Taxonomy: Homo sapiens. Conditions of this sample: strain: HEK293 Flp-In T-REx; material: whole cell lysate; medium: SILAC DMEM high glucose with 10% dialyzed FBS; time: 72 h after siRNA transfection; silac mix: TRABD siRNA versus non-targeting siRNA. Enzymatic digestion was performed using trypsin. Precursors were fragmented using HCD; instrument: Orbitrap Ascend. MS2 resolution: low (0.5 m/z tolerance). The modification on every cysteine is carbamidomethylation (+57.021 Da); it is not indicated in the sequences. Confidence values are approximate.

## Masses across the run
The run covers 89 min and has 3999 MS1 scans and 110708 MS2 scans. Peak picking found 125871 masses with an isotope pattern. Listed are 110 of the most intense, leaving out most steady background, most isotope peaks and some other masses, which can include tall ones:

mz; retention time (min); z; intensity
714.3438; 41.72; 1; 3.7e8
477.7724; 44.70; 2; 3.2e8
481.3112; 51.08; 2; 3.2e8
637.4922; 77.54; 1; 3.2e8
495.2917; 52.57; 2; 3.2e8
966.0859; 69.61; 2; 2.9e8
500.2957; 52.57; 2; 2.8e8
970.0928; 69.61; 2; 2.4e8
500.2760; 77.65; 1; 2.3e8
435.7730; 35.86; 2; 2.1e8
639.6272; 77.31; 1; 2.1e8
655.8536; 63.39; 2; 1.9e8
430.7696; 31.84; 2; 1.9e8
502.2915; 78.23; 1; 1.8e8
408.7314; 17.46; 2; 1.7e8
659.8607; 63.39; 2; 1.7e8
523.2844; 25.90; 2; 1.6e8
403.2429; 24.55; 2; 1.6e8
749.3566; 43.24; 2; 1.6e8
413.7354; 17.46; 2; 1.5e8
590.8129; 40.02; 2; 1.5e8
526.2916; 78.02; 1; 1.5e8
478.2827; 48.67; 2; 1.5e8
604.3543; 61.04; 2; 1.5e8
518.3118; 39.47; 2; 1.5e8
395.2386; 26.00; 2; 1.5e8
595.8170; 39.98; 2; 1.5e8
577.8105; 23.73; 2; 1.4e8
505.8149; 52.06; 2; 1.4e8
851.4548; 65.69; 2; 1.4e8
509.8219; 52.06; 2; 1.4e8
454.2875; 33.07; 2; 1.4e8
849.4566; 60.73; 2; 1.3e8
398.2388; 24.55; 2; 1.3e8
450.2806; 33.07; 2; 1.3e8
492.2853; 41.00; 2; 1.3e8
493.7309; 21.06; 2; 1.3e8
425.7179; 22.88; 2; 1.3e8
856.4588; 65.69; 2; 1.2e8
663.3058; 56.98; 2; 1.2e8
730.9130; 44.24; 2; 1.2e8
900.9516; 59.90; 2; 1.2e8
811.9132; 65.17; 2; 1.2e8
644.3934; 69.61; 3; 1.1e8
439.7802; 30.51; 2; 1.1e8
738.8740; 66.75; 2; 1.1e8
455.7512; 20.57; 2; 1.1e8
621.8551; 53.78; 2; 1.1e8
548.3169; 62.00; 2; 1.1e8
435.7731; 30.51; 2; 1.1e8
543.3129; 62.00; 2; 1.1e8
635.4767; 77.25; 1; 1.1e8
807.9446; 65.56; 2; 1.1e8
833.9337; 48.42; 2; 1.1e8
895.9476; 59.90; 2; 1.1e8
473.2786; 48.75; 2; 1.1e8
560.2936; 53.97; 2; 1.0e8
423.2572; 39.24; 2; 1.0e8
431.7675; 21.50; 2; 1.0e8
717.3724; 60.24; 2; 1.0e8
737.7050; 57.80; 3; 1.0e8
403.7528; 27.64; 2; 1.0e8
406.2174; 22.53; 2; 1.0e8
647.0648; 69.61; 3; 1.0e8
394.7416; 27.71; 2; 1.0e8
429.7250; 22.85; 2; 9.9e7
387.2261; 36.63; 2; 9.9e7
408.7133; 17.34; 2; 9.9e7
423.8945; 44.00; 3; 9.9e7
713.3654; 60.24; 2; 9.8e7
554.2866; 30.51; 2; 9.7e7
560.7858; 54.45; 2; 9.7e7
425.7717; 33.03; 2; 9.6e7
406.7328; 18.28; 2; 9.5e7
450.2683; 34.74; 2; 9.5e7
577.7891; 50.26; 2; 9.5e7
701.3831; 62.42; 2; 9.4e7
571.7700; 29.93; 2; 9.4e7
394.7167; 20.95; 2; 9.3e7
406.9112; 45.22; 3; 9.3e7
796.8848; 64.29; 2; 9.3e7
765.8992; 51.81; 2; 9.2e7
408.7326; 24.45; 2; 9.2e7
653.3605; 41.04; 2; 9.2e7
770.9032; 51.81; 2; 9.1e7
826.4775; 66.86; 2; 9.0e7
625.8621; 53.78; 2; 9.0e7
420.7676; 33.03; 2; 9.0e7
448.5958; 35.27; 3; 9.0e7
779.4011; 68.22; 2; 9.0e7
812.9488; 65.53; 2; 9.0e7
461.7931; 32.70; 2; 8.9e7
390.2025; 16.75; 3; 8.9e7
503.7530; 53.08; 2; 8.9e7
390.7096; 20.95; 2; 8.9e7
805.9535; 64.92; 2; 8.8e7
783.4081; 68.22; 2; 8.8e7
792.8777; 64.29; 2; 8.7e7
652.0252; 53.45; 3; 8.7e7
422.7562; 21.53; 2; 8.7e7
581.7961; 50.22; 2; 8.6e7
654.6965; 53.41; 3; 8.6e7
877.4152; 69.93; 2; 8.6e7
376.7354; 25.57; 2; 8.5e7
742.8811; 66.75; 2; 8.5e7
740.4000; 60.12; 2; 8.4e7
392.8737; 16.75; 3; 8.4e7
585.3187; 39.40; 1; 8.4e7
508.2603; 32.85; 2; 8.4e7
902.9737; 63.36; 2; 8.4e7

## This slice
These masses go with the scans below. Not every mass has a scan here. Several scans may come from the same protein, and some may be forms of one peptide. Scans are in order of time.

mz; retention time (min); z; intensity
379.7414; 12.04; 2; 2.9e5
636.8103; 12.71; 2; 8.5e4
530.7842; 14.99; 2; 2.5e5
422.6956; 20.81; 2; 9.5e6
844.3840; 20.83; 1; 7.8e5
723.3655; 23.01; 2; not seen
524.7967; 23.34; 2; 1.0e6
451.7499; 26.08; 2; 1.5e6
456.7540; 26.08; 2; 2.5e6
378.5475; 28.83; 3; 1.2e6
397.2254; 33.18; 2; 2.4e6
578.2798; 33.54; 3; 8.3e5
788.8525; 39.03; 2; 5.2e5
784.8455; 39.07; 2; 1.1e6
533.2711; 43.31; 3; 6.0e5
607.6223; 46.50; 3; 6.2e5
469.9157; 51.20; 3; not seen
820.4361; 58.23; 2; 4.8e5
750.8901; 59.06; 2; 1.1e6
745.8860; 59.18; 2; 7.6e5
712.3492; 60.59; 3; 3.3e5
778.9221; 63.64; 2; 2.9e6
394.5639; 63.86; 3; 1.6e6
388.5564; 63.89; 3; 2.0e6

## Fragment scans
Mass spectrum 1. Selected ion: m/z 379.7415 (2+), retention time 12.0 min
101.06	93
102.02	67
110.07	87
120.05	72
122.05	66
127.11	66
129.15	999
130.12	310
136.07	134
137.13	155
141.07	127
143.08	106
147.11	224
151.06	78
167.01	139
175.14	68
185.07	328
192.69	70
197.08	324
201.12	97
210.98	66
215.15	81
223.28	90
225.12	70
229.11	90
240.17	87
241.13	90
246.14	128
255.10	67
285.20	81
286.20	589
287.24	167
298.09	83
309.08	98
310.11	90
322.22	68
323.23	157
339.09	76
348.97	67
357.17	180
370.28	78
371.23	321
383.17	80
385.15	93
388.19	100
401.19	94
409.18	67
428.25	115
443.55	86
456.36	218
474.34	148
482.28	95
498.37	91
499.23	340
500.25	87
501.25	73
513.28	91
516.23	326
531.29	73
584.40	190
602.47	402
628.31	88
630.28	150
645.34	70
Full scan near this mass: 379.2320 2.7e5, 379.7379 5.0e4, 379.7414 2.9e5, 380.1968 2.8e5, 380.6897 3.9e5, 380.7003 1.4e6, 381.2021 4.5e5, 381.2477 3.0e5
Assignments: y1 +K at 147.11; y4 +GAL at 388.19; y5 +K at 516.23; b4 at 428.25; b5 +A at 499.23; y1-H2O at 129.15; b2-H2O at 225.12; b5-NH3 at 482.28; a2 at 215.15; b5+i at 500.25
Leading candidate: EIKGALK
Confidence: likely, 75%
Could also be: IPSSKVK (unlikely, 10%); something else (unlikely, 15%)
More than one sequence is compatible with the scan.

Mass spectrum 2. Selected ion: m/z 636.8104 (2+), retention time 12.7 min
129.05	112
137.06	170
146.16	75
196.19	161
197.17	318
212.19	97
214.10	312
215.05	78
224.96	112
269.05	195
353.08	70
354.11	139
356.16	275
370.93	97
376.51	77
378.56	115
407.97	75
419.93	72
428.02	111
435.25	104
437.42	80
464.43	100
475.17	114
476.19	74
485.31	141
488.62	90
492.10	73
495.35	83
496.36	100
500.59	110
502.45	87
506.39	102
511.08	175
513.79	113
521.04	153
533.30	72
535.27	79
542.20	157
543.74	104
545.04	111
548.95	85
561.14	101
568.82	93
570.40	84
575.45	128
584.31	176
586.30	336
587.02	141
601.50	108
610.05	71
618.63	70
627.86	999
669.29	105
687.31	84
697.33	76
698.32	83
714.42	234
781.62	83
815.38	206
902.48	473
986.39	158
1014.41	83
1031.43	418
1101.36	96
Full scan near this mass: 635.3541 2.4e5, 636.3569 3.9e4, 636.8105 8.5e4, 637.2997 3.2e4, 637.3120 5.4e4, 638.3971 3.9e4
Assignments: y2 +NK[Label:13C(6)15N(2)] at 269.05; y3 +S at 356.16; y4 +E at 485.31; y5 +T at 586.30; y6 +Q at 714.42; y7 +T at 815.38; y8 +S at 902.48; y9 +E at 1031.43; b6 at 687.31; y1-H2O at 137.06; y6-NH3 at 697.33; y9-NH3 at 1014.41; b3-H2O at 353.08; b3-NH3 at 354.11; b5-NH3 at 542.20; b6-H2O at 669.29; b9-H2O at 986.39; a2 at 214.10; precursor-H2O^2 at 627.86
Leading candidate: QLESTQTESNK[Label:13C(6)15N(2)]
Confidence: confident, 99%

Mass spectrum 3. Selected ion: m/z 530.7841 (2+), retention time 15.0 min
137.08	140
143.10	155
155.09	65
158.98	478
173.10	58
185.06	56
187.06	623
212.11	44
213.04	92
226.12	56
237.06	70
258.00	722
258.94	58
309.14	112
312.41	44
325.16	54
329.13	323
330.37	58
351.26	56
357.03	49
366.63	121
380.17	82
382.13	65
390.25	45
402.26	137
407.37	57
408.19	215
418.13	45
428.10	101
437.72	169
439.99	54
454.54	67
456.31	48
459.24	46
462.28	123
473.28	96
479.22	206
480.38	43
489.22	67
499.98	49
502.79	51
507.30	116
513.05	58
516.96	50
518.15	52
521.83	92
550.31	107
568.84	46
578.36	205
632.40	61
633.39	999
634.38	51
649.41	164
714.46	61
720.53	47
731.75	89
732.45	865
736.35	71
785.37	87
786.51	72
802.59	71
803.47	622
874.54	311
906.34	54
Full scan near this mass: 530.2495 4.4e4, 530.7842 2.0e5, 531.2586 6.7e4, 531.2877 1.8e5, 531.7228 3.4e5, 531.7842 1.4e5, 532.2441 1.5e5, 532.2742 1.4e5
Assignments: y1 +K[Label:13C(6)15N(2)] at 155.09; y2 +A at 226.12; y3 +V at 325.16; y4 +H at 462.28; y6 +GN at 633.39; y7 +V at 732.45; y7^2 at 366.63; y8 +A at 803.47; y8^2 at 402.26; y9 +A at 874.54; y9^2 at 437.72; y10^2 +A at 473.28; b2 +DA at 187.06; b3 +A at 258.00; b4 +A at 329.13; b5 +V at 428.10; b8 +GNH at 736.35; b10 +VA at 906.34; y1-H2O at 137.08; a2 at 158.98; precursor-H2O^2 at 521.83; y6+i at 634.38
Leading candidate: DAAAVGNHVAK[Label:13C(6)15N(2)]
Confidence: confident, 99%

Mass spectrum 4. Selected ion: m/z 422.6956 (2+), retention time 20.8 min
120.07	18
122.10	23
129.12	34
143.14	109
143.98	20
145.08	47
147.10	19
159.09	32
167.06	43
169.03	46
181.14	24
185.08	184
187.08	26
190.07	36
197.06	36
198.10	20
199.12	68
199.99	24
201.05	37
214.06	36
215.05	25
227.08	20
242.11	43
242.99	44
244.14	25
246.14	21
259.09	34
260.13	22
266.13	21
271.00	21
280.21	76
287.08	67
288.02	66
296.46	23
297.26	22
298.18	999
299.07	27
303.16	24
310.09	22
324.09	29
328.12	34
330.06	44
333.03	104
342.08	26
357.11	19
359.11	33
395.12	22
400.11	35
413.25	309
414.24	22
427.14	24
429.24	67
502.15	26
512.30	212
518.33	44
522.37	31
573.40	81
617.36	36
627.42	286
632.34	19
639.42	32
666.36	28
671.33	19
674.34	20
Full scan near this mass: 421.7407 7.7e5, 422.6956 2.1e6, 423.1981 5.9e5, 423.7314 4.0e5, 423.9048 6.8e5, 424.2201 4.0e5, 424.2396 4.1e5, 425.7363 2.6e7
Assignments: y1 +R[Label:13C(6)15N(4)] at 185.08; y2 +L at 298.18; y3 +D at 413.25; y4 +C at 573.40; y2-H2O at 280.21; a2 at 129.12
Leading candidate: VGDCDLR[Label:13C(6)15N(4)]
Confidence: probable, 95%

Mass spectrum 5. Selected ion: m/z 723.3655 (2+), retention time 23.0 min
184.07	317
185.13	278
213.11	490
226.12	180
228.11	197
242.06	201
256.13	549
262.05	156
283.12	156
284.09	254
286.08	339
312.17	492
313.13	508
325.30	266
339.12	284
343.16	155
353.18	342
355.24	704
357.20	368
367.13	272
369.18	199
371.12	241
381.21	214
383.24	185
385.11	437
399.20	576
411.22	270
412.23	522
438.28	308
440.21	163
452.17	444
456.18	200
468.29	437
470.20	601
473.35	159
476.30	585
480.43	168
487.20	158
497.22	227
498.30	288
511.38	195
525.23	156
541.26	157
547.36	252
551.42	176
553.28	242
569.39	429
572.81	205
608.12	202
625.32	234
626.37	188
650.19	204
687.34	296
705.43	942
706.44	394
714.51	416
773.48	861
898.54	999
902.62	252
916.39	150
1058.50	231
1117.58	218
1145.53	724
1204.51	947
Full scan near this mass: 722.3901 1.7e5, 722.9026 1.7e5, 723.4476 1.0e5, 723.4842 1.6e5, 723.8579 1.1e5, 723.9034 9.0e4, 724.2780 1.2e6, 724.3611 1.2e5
Assignments: y4 at 476.30; y5 +A at 547.36; y7 +PE at 773.48; y8 +E at 902.62; y8^2 at 452.17; y10 +SQ at 1117.58; y11 +S at 1204.51; b2 +LQ at 242.06; b3-NH3 at 312.17; b4-NH3 at 399.20; precursor-H2O^2 at 714.51
Leading candidate: LQSSQEPEAPPPR[Label:13C(6)15N(4)]
Confidence: confident, 99%

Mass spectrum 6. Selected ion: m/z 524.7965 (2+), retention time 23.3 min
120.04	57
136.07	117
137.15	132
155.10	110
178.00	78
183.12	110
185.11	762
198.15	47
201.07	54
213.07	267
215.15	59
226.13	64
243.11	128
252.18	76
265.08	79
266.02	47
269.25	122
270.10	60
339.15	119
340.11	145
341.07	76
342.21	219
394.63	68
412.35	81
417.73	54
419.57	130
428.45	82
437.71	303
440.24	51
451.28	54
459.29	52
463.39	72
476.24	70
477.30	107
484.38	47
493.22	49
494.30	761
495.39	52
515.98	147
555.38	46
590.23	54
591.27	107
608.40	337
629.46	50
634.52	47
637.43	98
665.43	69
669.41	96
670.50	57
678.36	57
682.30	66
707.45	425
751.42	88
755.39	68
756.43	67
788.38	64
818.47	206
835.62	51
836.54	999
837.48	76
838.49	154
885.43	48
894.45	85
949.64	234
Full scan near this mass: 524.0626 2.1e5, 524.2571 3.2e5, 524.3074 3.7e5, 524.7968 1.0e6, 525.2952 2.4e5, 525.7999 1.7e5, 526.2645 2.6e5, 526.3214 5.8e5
Assignments: y1 +K[Label:13C(6)15N(2)] at 155.10; y2 +N at 269.25; y4 +PQ at 494.30; y5 +N at 608.40; y6 +V at 707.45; y7 +E at 836.54; y8 +L at 949.64; b2 +VL at 213.07; b3 +E at 342.21; b5 +VN at 555.38; b8 +PQN at 894.45; y1-H2O at 137.15; y2-NH3 at 252.18; y4-NH3 at 477.30; y5-NH3 at 591.27; y7-H2O at 818.47; b6-H2O at 634.52; a2 at 185.11; precursor-H2O^2 at 515.98; y4+i at 495.39; y7+i at 837.48
Leading candidate: VLEVNPQNK[Label:13C(6)15N(2)]
Confidence: confident, 99%

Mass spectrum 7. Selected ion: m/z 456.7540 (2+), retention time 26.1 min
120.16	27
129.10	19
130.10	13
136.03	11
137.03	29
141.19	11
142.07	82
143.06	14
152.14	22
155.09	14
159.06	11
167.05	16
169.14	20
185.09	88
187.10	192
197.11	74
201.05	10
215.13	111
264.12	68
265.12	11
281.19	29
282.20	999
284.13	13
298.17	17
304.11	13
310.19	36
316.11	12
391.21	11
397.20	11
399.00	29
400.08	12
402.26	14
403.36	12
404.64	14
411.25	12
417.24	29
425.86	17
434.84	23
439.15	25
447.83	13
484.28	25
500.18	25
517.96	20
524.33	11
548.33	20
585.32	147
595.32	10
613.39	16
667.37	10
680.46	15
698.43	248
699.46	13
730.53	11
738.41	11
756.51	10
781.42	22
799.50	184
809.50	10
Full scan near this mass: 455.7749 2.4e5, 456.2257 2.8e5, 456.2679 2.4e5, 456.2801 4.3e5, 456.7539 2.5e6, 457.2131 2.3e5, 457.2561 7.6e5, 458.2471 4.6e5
Assignments: y1 +R[Label:13C(6)15N(4)] at 185.09; y2 +P at 282.20; y4 +SD at 484.28; y5 +T at 585.32; y6 +L at 698.43; y7 +T at 799.50; b2 +IT at 215.13; y2-H2O at 264.12; y7-H2O at 781.42; b2-H2O at 197.11; b3-H2O at 310.19; a2 at 187.10; y6+i at 699.46
Leading candidate: ITLTSDPR[Label:13C(6)15N(4)]
Confidence: confident, 99%

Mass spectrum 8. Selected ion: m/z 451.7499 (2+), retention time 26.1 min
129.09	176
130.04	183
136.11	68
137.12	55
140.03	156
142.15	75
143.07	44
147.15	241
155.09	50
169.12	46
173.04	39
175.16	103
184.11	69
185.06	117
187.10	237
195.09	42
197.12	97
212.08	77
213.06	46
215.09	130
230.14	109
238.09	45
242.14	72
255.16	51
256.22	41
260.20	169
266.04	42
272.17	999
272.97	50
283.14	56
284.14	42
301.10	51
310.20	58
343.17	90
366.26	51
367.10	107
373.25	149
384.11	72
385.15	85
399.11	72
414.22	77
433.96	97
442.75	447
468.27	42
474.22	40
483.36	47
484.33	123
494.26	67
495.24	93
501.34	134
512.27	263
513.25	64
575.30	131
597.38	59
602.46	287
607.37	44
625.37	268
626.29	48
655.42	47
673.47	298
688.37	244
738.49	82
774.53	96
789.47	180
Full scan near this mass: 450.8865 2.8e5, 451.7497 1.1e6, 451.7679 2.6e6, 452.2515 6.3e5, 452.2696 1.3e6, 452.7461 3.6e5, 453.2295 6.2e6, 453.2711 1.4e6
Relative to scan 7, the neutral mass is about 10.01 Da lighter. Shared peaks include that scan's b2. Moved by the same mass: scan 7's y1 to 175.16, y2 to 272.17, y4 to 474.22, y5 to 575.30, y6 to 688.37.
Assignments: y1 +R at 175.16; y2 +P at 272.17; y4 +SD at 474.22; y5 +T at 575.30; y6 +L at 688.37; y7 +T at 789.47; b2 +IT at 215.09; y2-NH3 at 255.16; b2-H2O at 197.12; b3-H2O at 310.20; a2 at 187.10; precursor-H2O^2 at 442.75
Leading candidate: ITLTSDPR
Confidence: confident, 98%

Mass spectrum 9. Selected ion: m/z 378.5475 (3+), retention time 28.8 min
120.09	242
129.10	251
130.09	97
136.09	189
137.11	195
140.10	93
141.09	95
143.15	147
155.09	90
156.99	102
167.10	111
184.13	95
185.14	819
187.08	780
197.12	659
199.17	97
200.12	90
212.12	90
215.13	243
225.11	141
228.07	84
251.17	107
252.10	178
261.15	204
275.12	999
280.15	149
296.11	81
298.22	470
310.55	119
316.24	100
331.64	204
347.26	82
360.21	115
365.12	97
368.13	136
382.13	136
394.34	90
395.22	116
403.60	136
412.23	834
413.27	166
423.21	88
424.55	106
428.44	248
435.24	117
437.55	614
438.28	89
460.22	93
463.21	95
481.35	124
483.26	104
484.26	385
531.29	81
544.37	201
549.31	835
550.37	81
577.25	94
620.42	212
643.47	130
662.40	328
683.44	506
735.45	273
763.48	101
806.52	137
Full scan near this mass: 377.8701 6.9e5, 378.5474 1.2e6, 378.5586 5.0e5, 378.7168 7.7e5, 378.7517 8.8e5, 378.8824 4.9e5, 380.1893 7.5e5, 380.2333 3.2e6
Assignments: y1 +R[Label:13C(6)15N(4)] at 185.14; y2 +L at 298.22; y3 +N at 412.23; y4 +H at 549.31; y4^2 at 275.12; y5 +L at 662.40; y5^2 at 331.64; y6 +T at 763.48; y1-H2O at 167.10; y3-NH3 at 395.22; b2-H2O at 225.11; a2 at 215.13; y3+i at 413.27; y4+i at 550.37
Leading candidate: ELQTLHNLR[Label:13C(6)15N(4)]
Confidence: confident, 99%

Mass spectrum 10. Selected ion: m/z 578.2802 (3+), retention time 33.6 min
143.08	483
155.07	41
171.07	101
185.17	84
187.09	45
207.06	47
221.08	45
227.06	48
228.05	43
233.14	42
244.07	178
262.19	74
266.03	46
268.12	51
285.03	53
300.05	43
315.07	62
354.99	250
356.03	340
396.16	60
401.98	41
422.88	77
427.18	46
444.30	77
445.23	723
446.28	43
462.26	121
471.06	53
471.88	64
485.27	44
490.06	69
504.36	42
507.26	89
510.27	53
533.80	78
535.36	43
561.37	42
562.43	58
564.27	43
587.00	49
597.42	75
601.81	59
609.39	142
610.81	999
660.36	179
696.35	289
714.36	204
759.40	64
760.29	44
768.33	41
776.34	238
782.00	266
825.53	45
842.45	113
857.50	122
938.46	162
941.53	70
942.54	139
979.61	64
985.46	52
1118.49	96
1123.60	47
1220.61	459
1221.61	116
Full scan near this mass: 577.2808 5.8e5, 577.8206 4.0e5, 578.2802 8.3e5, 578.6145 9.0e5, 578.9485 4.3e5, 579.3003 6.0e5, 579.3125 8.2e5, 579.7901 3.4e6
Assignments: y1 +R[Label:13C(6)15N(4)] at 185.17; y3 +PY at 445.23; y6 +GPD at 714.36; y7 +Q at 842.45; y8 +H at 979.61; y9^2 +S at 533.80; y10 +G at 1123.60; y10^2 at 562.43; y11 +P at 1220.61; y11^2 at 610.81; y12^2 +V at 660.36; y15^2 +GGE at 782.00; b2 +GL at 171.07; b11^2 at 510.27; y6-H2O at 696.35; y11-H2O^2 at 601.81; b5-H2O at 396.16; a2 at 143.08; a6 at 485.27; y11+i at 1221.61
Leading candidate: GLGGEVPGSHQGPDPYR[Label:13C(6)15N(4)]
Confidence: confident, 99%

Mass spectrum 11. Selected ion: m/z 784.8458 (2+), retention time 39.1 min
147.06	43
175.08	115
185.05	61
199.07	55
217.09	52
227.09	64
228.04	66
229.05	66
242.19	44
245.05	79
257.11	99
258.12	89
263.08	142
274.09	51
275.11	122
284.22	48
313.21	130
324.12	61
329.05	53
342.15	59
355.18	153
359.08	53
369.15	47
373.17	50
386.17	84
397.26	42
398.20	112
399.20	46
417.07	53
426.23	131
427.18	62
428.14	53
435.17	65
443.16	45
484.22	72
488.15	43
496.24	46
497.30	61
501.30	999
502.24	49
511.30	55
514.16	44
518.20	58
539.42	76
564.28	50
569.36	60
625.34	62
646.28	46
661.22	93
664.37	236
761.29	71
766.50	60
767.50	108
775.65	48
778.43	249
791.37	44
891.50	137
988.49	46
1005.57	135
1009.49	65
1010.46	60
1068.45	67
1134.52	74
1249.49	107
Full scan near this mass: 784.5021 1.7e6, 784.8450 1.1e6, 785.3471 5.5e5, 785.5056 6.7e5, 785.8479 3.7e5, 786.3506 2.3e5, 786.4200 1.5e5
Assignments: y1 +K at 147.06; y2 +Q at 275.11; y4 +PE at 501.30; y5 +Y at 664.37; y6 +N at 778.43; y7 +L at 891.50; y8 +N at 1005.57; y9 +E at 1134.52; y10 +D at 1249.49; y10^2 at 625.34; b4 at 435.17; b5 +E at 564.28; b7 +NL at 791.37; b9 +NY at 1068.45; y2-H2O at 257.11; y3-H2O at 386.17; y4-NH3 at 484.22; y5-H2O at 646.28; y6-NH3 at 761.29; y8-NH3 at 988.49; b6-NH3 at 661.22; y4+i at 502.24
Leading candidate: GDFDENLNYPEQK
Confidence: confident, 99%

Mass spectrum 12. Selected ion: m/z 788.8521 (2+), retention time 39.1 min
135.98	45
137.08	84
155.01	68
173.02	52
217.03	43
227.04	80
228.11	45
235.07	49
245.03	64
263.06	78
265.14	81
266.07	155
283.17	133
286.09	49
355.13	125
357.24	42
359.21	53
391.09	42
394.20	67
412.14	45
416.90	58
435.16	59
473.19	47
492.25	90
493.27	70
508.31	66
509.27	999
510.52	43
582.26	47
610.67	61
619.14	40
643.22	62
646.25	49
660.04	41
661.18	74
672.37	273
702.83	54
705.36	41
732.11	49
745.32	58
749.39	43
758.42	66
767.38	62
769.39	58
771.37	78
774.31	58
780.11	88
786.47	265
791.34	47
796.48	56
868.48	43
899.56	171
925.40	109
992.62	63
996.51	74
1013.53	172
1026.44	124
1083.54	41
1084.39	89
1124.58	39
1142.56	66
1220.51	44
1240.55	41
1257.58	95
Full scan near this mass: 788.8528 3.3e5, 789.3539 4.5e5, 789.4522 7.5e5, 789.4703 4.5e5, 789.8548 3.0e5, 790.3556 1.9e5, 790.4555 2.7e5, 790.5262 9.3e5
Compared with scan 11, this peptide measures about 8.01 Da heavier. Recurring here: scan 11's b4 and b7. Moved by the same mass: that scan's y2 to 283.17, y4 to 509.27, y5 to 672.37, y6 to 786.47, y7 to 899.56.
Assignments: y2 +QK[Label:13C(6)15N(2)] at 283.17; y3 +E at 412.14; y4 +P at 509.27; y5 +Y at 672.37; y6 +N at 786.47; y7 +L at 899.56; y8 +N at 1013.53; y9 +E at 1142.56; y10 +D at 1257.58; y11^2 +F at 702.83; b2 +GD at 173.02; b4 +FD at 435.16; b7 +ENL at 791.34; y1-H2O at 137.08; y2-H2O at 265.14; y2-NH3 at 266.07; y3-H2O at 394.20; y4-NH3 at 492.25; y6-NH3 at 769.39; y8-NH3 at 996.51; y9-H2O at 1124.58; y10-NH3 at 1240.55; b6-NH3 at 661.18; b7-NH3 at 774.31; precursor-H2O^2 at 780.11; imm. Y at 135.98
Leading candidate: GDFDENLNYPEQK[Label:13C(6)15N(2)]
Confidence: confident, 99%

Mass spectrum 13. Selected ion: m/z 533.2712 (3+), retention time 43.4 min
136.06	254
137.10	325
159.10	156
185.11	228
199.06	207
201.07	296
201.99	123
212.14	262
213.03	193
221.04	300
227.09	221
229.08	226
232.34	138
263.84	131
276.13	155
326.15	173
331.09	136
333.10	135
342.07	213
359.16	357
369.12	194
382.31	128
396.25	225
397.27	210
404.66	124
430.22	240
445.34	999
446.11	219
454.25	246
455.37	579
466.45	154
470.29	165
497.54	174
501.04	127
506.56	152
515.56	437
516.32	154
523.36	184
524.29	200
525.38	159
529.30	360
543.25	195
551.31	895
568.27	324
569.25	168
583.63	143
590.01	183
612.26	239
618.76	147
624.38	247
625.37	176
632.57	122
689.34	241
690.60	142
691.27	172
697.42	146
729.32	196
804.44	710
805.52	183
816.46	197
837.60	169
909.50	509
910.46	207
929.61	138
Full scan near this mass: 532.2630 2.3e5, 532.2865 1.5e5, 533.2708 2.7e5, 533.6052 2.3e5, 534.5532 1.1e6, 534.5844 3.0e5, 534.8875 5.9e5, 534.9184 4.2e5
Assignments: y2 +GK[Label:13C(6)15N(2)] at 212.14; y3 +F at 359.16; y4 +A at 430.22; y5 +V at 529.30; y6 +C at 689.34; y7 +D at 804.44; y9^2 +PE at 515.56; b4 at 454.25; b5 +N at 568.27; b8 +PED at 909.50; b8^2 at 455.37; y1-H2O at 137.10; b5-NH3 at 551.31; y7+i at 805.52; b8+i at 910.46
Leading candidate: K[Label:13C(6)15N(2)]VFANPEDCVAFGK[Label:13C(6)15N(2)]
Confidence: confident, 99%

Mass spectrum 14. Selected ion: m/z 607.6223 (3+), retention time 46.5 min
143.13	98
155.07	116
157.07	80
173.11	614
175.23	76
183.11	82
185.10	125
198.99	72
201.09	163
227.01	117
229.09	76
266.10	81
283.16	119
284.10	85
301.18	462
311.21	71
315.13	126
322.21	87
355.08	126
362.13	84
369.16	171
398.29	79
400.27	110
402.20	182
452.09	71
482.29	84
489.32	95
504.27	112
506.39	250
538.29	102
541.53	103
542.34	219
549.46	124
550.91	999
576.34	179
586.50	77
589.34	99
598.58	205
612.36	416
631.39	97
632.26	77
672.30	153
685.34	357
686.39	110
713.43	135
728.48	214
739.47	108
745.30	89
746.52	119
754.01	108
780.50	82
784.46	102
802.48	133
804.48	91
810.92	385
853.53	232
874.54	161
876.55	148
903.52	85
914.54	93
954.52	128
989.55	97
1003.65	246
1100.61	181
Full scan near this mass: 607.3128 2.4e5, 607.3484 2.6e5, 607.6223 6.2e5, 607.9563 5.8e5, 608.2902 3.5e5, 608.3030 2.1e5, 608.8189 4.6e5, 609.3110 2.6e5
Assignments: y1 +K[Label:13C(6)15N(2)] at 155.07; y3 +SC at 402.20; y5 +PI at 612.36; y6 +T at 713.43; y7 +Y at 876.55; y8 +I at 989.55; y11^2 +CGH at 672.30; y13^2 +NY at 810.92; b2 +SL at 201.09; b2-H2O at 183.11; a2 at 173.11; y2 or b3 at 315.13; y12^2 or b13^2 at 754.01
Leading candidate: SLNYCGHIYTPISCK[Label:13C(6)15N(2)]
Confidence: confident, 99%

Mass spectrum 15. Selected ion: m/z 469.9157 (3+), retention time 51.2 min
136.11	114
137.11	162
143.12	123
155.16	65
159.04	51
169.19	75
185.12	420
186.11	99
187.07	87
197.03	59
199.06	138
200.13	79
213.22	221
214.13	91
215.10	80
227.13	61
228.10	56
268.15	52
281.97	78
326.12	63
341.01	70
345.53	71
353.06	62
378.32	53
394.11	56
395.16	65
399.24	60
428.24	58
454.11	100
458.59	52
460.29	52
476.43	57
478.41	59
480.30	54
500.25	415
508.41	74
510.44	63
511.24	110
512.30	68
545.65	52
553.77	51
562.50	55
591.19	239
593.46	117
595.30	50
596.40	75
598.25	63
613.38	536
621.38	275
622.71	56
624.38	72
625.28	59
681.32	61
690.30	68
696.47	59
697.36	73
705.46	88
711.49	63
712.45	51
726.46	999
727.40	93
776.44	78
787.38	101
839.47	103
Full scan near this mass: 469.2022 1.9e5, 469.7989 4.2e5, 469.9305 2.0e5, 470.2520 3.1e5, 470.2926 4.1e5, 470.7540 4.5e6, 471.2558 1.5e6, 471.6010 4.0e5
Assignments: y1 +R[Label:13C(6)15N(4)] at 185.12; y3 +CD at 460.29; y4 +M at 591.19; y5 +V at 690.30; y6 +P at 787.38; b3 +IR[Label:13C(6)15N(4)]D at 395.16; b4 +L at 508.41; b5 +L at 621.38
Leading candidate: IR[Label:13C(6)15N(4)]DLLPVMCDR[Label:13C(6)15N(4)]
Confidence: confident, 99%

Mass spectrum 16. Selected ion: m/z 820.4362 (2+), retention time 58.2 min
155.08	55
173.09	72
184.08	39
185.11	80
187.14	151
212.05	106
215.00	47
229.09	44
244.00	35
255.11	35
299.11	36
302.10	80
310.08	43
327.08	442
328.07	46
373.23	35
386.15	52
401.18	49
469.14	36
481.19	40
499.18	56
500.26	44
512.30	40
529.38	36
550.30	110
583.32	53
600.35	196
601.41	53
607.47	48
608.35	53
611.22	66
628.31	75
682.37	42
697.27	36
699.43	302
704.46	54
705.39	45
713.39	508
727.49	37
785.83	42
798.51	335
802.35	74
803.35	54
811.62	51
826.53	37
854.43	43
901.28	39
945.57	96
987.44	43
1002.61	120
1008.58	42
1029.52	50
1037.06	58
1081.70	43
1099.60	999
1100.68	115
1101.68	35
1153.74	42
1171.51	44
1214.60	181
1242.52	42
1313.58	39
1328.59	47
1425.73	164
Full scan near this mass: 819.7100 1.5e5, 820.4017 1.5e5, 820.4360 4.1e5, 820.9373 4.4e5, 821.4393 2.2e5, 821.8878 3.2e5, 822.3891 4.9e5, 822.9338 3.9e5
Assignments: y1 +R[Label:13C(6)15N(4)] at 185.11; y2 +N at 299.11; y3 +S at 386.15; y4 +L at 499.18; y5 +T at 600.35; y6 +V at 699.43; y7 +V at 798.51; y8 +F at 945.57; y9 +G at 1002.61; y10 +P at 1099.60; y10^2 at 550.30; y11 +D at 1214.60; y12 +N at 1328.59; y13 +P at 1425.73; y13^2 at 713.39; b2 +TI at 215.00; y4-H2O at 481.19; y5-NH3 at 583.32; y6-NH3 at 682.37; y10-H2O at 1081.70; a2 at 187.14; precursor-H2O^2 at 811.62; y5+i at 601.41; y10+i at 1100.68
Leading candidate: TIPNDPGFVVTLSNR[Label:13C(6)15N(4)]
Confidence: confident, 99%

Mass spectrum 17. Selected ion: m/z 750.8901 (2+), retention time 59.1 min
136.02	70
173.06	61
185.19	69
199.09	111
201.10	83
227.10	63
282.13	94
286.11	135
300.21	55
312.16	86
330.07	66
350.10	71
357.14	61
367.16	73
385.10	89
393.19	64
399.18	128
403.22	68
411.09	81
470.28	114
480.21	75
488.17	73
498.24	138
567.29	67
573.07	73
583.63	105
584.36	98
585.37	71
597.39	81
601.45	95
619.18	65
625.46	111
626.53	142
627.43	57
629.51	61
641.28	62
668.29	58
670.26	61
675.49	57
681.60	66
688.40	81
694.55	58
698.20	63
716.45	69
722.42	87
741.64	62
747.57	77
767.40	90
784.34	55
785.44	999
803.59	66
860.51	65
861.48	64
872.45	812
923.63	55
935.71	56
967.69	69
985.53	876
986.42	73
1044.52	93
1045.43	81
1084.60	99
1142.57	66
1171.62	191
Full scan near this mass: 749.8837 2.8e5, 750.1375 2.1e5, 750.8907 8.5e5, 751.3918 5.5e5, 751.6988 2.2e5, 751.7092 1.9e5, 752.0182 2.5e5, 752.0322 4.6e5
Assignments: y1 +R[Label:13C(6)15N(4)] at 185.19; y5 at 688.40; y6 +P at 785.44; y6^2 at 393.19; y7 +S at 872.45; y8 +L at 985.53; y9 +V at 1084.60; y10 +S at 1171.62; y12^2 +SE at 694.55; b2 +LS at 201.10; b3 +E at 330.07; b6 +SVL at 629.51; b7 +S at 716.45; y5-H2O at 670.26; y6-H2O at 767.40; b3-H2O at 312.16; b4-H2O at 399.18; b5-H2O at 498.24; a2 at 173.06; y8+i at 986.42
Leading candidate: LSESVLSPPCFVR[Label:13C(6)15N(4)]
Confidence: confident, 99%

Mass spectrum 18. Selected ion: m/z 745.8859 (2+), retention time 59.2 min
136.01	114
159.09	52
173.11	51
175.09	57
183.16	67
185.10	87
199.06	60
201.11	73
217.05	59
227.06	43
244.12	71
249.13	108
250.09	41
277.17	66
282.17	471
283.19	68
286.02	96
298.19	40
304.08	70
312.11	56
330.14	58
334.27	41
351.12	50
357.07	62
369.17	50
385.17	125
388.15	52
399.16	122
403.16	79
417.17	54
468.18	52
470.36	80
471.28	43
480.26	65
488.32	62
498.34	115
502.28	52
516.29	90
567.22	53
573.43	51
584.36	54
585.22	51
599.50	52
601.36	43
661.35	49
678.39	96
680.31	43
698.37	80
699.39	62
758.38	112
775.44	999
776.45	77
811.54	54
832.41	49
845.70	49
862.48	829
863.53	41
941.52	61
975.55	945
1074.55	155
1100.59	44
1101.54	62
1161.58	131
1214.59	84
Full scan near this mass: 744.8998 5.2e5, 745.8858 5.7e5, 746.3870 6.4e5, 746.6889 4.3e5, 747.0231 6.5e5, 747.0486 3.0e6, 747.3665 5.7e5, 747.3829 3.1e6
Against scan 17, the neutral mass is about 10.01 Da lighter. Recurring here: scan 17's b2 and b3. Moved by the same mass: that scan's y1 to 175.09, y5 to 678.39, y6 to 775.44, y7 to 862.48, y8 to 975.55.
Assignments: y1 +R at 175.09; y5 at 678.39; y6 +P at 775.44; y7 +S at 862.48; y8 +L at 975.55; y9 +V at 1074.55; y10 +S at 1161.58; b2 +LS at 201.11; b3 +E at 330.14; b4 +S at 417.17; b5 +V at 516.29; y5-NH3 at 661.35; y6-NH3 at 758.38; b2-H2O at 183.16; b3-H2O at 312.11; b4-H2O at 399.16; b5-H2O at 498.34; b7-H2O at 698.37; a2 at 173.11; a6 at 601.36; y6+i at 776.45; y7+i at 863.53
Leading candidate: LSESVLSPPCFVR
Confidence: confident, 99%

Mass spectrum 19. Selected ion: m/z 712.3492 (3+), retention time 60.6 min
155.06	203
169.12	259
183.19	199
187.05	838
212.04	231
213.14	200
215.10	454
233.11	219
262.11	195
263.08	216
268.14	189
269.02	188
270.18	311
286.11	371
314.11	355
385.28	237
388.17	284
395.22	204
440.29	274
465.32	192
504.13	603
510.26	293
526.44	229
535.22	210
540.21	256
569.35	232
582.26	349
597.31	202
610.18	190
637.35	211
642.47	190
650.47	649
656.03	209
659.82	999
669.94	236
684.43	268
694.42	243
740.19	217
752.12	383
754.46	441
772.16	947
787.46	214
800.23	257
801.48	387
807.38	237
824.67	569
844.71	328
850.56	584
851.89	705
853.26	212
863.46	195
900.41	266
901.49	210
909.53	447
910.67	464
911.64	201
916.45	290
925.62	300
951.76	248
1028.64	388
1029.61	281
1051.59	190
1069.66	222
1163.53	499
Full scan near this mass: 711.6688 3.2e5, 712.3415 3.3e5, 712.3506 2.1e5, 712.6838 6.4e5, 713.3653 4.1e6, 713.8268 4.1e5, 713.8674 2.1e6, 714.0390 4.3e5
Assignments: y1 +K[Label:13C(6)15N(2)] at 155.06; y2 +D at 270.18; y4 +GI at 440.29; y6 +PI at 650.47; y14^2 at 752.12; y15^2 +V at 801.48; y16^2 +T at 851.89; y17^2 +F at 925.62; b2 +DV at 215.10; b3 +A at 286.11; a2 at 187.05
Leading candidate: DVAFTVGEGEDHDIPIGIDK[Label:13C(6)15N(2)]
Confidence: probable, 90%

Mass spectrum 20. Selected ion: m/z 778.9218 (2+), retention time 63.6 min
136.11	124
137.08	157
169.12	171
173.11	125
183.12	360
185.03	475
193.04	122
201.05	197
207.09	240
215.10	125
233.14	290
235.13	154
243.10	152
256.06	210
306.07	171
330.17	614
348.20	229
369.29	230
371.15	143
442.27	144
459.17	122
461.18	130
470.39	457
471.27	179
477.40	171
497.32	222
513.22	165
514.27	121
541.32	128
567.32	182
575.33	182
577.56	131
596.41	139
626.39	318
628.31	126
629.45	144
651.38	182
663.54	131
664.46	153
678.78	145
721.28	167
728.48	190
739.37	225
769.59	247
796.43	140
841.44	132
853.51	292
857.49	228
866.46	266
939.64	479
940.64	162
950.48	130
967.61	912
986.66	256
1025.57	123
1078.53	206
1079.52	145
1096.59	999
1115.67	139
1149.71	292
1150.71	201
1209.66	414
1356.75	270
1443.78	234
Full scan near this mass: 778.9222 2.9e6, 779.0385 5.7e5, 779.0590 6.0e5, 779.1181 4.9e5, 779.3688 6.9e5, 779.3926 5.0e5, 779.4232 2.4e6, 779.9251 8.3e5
Assignments: y2 +TK[Label:13C(6)15N(2)] at 256.06; y3 +L at 369.29; y4 +Q at 497.32; y5 +E at 626.39; y6 +L at 739.37; y7 +N at 853.51; y8 +N at 967.61; y9 +E at 1096.59; y10 +L at 1209.66; y11 +F at 1356.75; y12 +S at 1443.78; b2 +IS at 201.05; b3 +F at 348.20; b4 +L at 461.18; y1-H2O at 137.08; y8-NH3 at 950.48; y9-H2O at 1078.53; b2-H2O at 183.12; b3-H2O at 330.17; a2 at 173.11
Leading candidate: ISFLENNLEQLTK[Label:13C(6)15N(2)]
Confidence: confident, 99%

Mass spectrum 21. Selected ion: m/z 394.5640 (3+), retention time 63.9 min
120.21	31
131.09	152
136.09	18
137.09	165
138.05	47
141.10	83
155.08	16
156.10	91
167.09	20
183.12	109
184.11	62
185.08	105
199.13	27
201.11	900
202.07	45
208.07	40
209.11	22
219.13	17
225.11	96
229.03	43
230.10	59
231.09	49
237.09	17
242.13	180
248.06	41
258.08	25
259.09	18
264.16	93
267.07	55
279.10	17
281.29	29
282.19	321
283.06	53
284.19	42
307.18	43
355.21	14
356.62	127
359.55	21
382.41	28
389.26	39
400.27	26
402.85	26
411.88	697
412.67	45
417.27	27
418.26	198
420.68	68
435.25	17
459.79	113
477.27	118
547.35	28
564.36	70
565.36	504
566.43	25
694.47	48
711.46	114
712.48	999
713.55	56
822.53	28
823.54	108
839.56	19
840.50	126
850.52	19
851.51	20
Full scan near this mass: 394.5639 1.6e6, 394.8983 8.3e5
Assignments: y1 +R[Label:13C(6)15N(4)] at 185.08; y2 +P at 282.19; y3 +K[Label:13C(6)15N(2)] at 418.26; y4 +F at 565.36; y5 +F at 712.48; y6 +Q at 840.50; y6^2 at 420.68; y7^2 +L at 477.27; b2 +DL at 229.03; y1-H2O at 167.09; y2-H2O at 264.16; y3-H2O at 400.27; a2 at 201.11; y5^2 or y8^3 at 356.62; imm. F at 120.21; y4+i at 566.43; y5+i at 713.55
Leading candidate: DLLQFFK[Label:13C(6)15N(2)]PR[Label:13C(6)15N(4)]
Confidence: confident, 99%

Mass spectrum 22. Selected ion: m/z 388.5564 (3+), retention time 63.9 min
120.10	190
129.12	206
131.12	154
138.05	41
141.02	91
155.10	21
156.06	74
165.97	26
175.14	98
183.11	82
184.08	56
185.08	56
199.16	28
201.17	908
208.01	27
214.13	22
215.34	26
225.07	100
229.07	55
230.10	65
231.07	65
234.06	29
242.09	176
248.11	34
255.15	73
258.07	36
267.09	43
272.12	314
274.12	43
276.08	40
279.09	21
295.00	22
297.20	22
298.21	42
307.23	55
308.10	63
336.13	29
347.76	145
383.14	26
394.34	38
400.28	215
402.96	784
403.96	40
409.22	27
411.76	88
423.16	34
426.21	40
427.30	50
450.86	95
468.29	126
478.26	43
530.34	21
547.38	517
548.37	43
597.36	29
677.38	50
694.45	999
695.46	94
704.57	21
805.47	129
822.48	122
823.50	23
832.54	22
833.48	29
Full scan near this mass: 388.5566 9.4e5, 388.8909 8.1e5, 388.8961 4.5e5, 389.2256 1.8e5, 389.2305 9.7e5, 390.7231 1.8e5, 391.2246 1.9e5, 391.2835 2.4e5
Compared with scan 21, this peptide measures about 18.02 Da lighter. Recurring here: scan 21's b2. Moved by the same mass, divided by the ion's charge: scan 21's y3 to 400.28, y4 to 547.38, y5 to 694.45, y6 to 822.48, y6^2 to 411.76.
Assignments: y1 +R at 175.14; y2 +P at 272.12; y3 +K at 400.28; y4 +F at 547.38; y4^3 at 183.11; y5 +F at 694.45; y5^2 at 347.76; y6 +Q at 822.48; y6^2 at 411.76; y7^2 +L at 468.29; b2 +DL at 229.07; y2-NH3 at 255.15; y6-NH3 at 805.47; a2 at 201.17; imm. F at 120.10; y4+i at 548.37; y5+i at 695.46; y6+i at 823.50
Leading candidate: DLLQFFKPR
Confidence: confident, 99%

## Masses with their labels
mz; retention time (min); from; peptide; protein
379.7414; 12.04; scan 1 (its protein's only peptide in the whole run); EIKGALK (uncertain); OR5P2 (or a close relative), if the peptide is right (rests on one peptide)
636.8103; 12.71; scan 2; QLESTQTESNK[Label:13C(6)15N(2)]; KIF5B
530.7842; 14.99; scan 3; DAAAVGNHVAK[Label:13C(6)15N(2)]; NAE1
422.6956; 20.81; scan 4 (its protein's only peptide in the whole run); VGDCDLR[Label:13C(6)15N(4)]; CLEC14A (rests on one peptide)
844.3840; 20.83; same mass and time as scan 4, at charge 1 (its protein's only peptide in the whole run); VGDCDLR[Label:13C(6)15N(4)]; CLEC14A (rests on one peptide)
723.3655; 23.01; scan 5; LQSSQEPEAPPPR[Label:13C(6)15N(4)]; MAGED2
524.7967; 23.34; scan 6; VLEVNPQNK[Label:13C(6)15N(2)]; FKBP5
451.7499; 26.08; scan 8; ITLTSDPR; UFM1
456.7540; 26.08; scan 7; ITLTSDPR[Label:13C(6)15N(4)]; UFM1
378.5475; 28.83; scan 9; ELQTLHNLR[Label:13C(6)15N(4)]; KIF5B (or a close relative)
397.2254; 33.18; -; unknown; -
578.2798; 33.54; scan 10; GLGGEVPGSHQGPDPYR[Label:13C(6)15N(4)]; TMEM205
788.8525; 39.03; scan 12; GDFDENLNYPEQK[Label:13C(6)15N(2)]; VPS29
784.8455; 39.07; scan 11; GDFDENLNYPEQK; VPS29
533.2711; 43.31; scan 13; K[Label:13C(6)15N(2)]VFANPEDCVAFGK[Label:13C(6)15N(2)]; MGST1
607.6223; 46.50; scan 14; SLNYCGHIYTPISCK[Label:13C(6)15N(2)]; USP7
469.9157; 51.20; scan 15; IR[Label:13C(6)15N(4)]DLLPVMCDR[Label:13C(6)15N(4)]; USP7
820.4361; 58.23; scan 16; TIPNDPGFVVTLSNR[Label:13C(6)15N(4)]; USP7
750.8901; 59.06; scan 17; LSESVLSPPCFVR[Label:13C(6)15N(4)]; USP7
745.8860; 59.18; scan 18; LSESVLSPPCFVR; USP7
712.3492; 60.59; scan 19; DVAFTVGEGEDHDIPIGIDK[Label:13C(6)15N(2)]; FKBP5
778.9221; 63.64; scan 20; ISFLENNLEQLTK[Label:13C(6)15N(2)]; KIF5B (or a close relative)
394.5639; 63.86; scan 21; DLLQFFK[Label:13C(6)15N(2)]PR[Label:13C(6)15N(4)]; USP7
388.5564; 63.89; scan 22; DLLQFFKPR; USP7

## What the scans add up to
- Scans 2, 9 and 20: 3 peptides of Kinesin-1 heavy chain (KIF5B, P33176). These scans cover residues 610-620, 792-800 and 832-844 of its 963 residues. 2 of the peptides could also come from a close relative.
- Scans 6 and 19: 2 peptides of Peptidyl-prolyl cis-trans isomerase FKBP5 (FKBP5, Q13451). These scans cover residues 185-204 and 377-385 of its 457 residues.
- Scans 14, 15, 16, 17, 18, 21 and 22: 5 peptides of Ubiquitin carboxyl-terminal hydrolase 7 (USP7, Q93009). These scans cover residues 81-93, 698-723, 802-816 and 863-871 of its 1102 residues.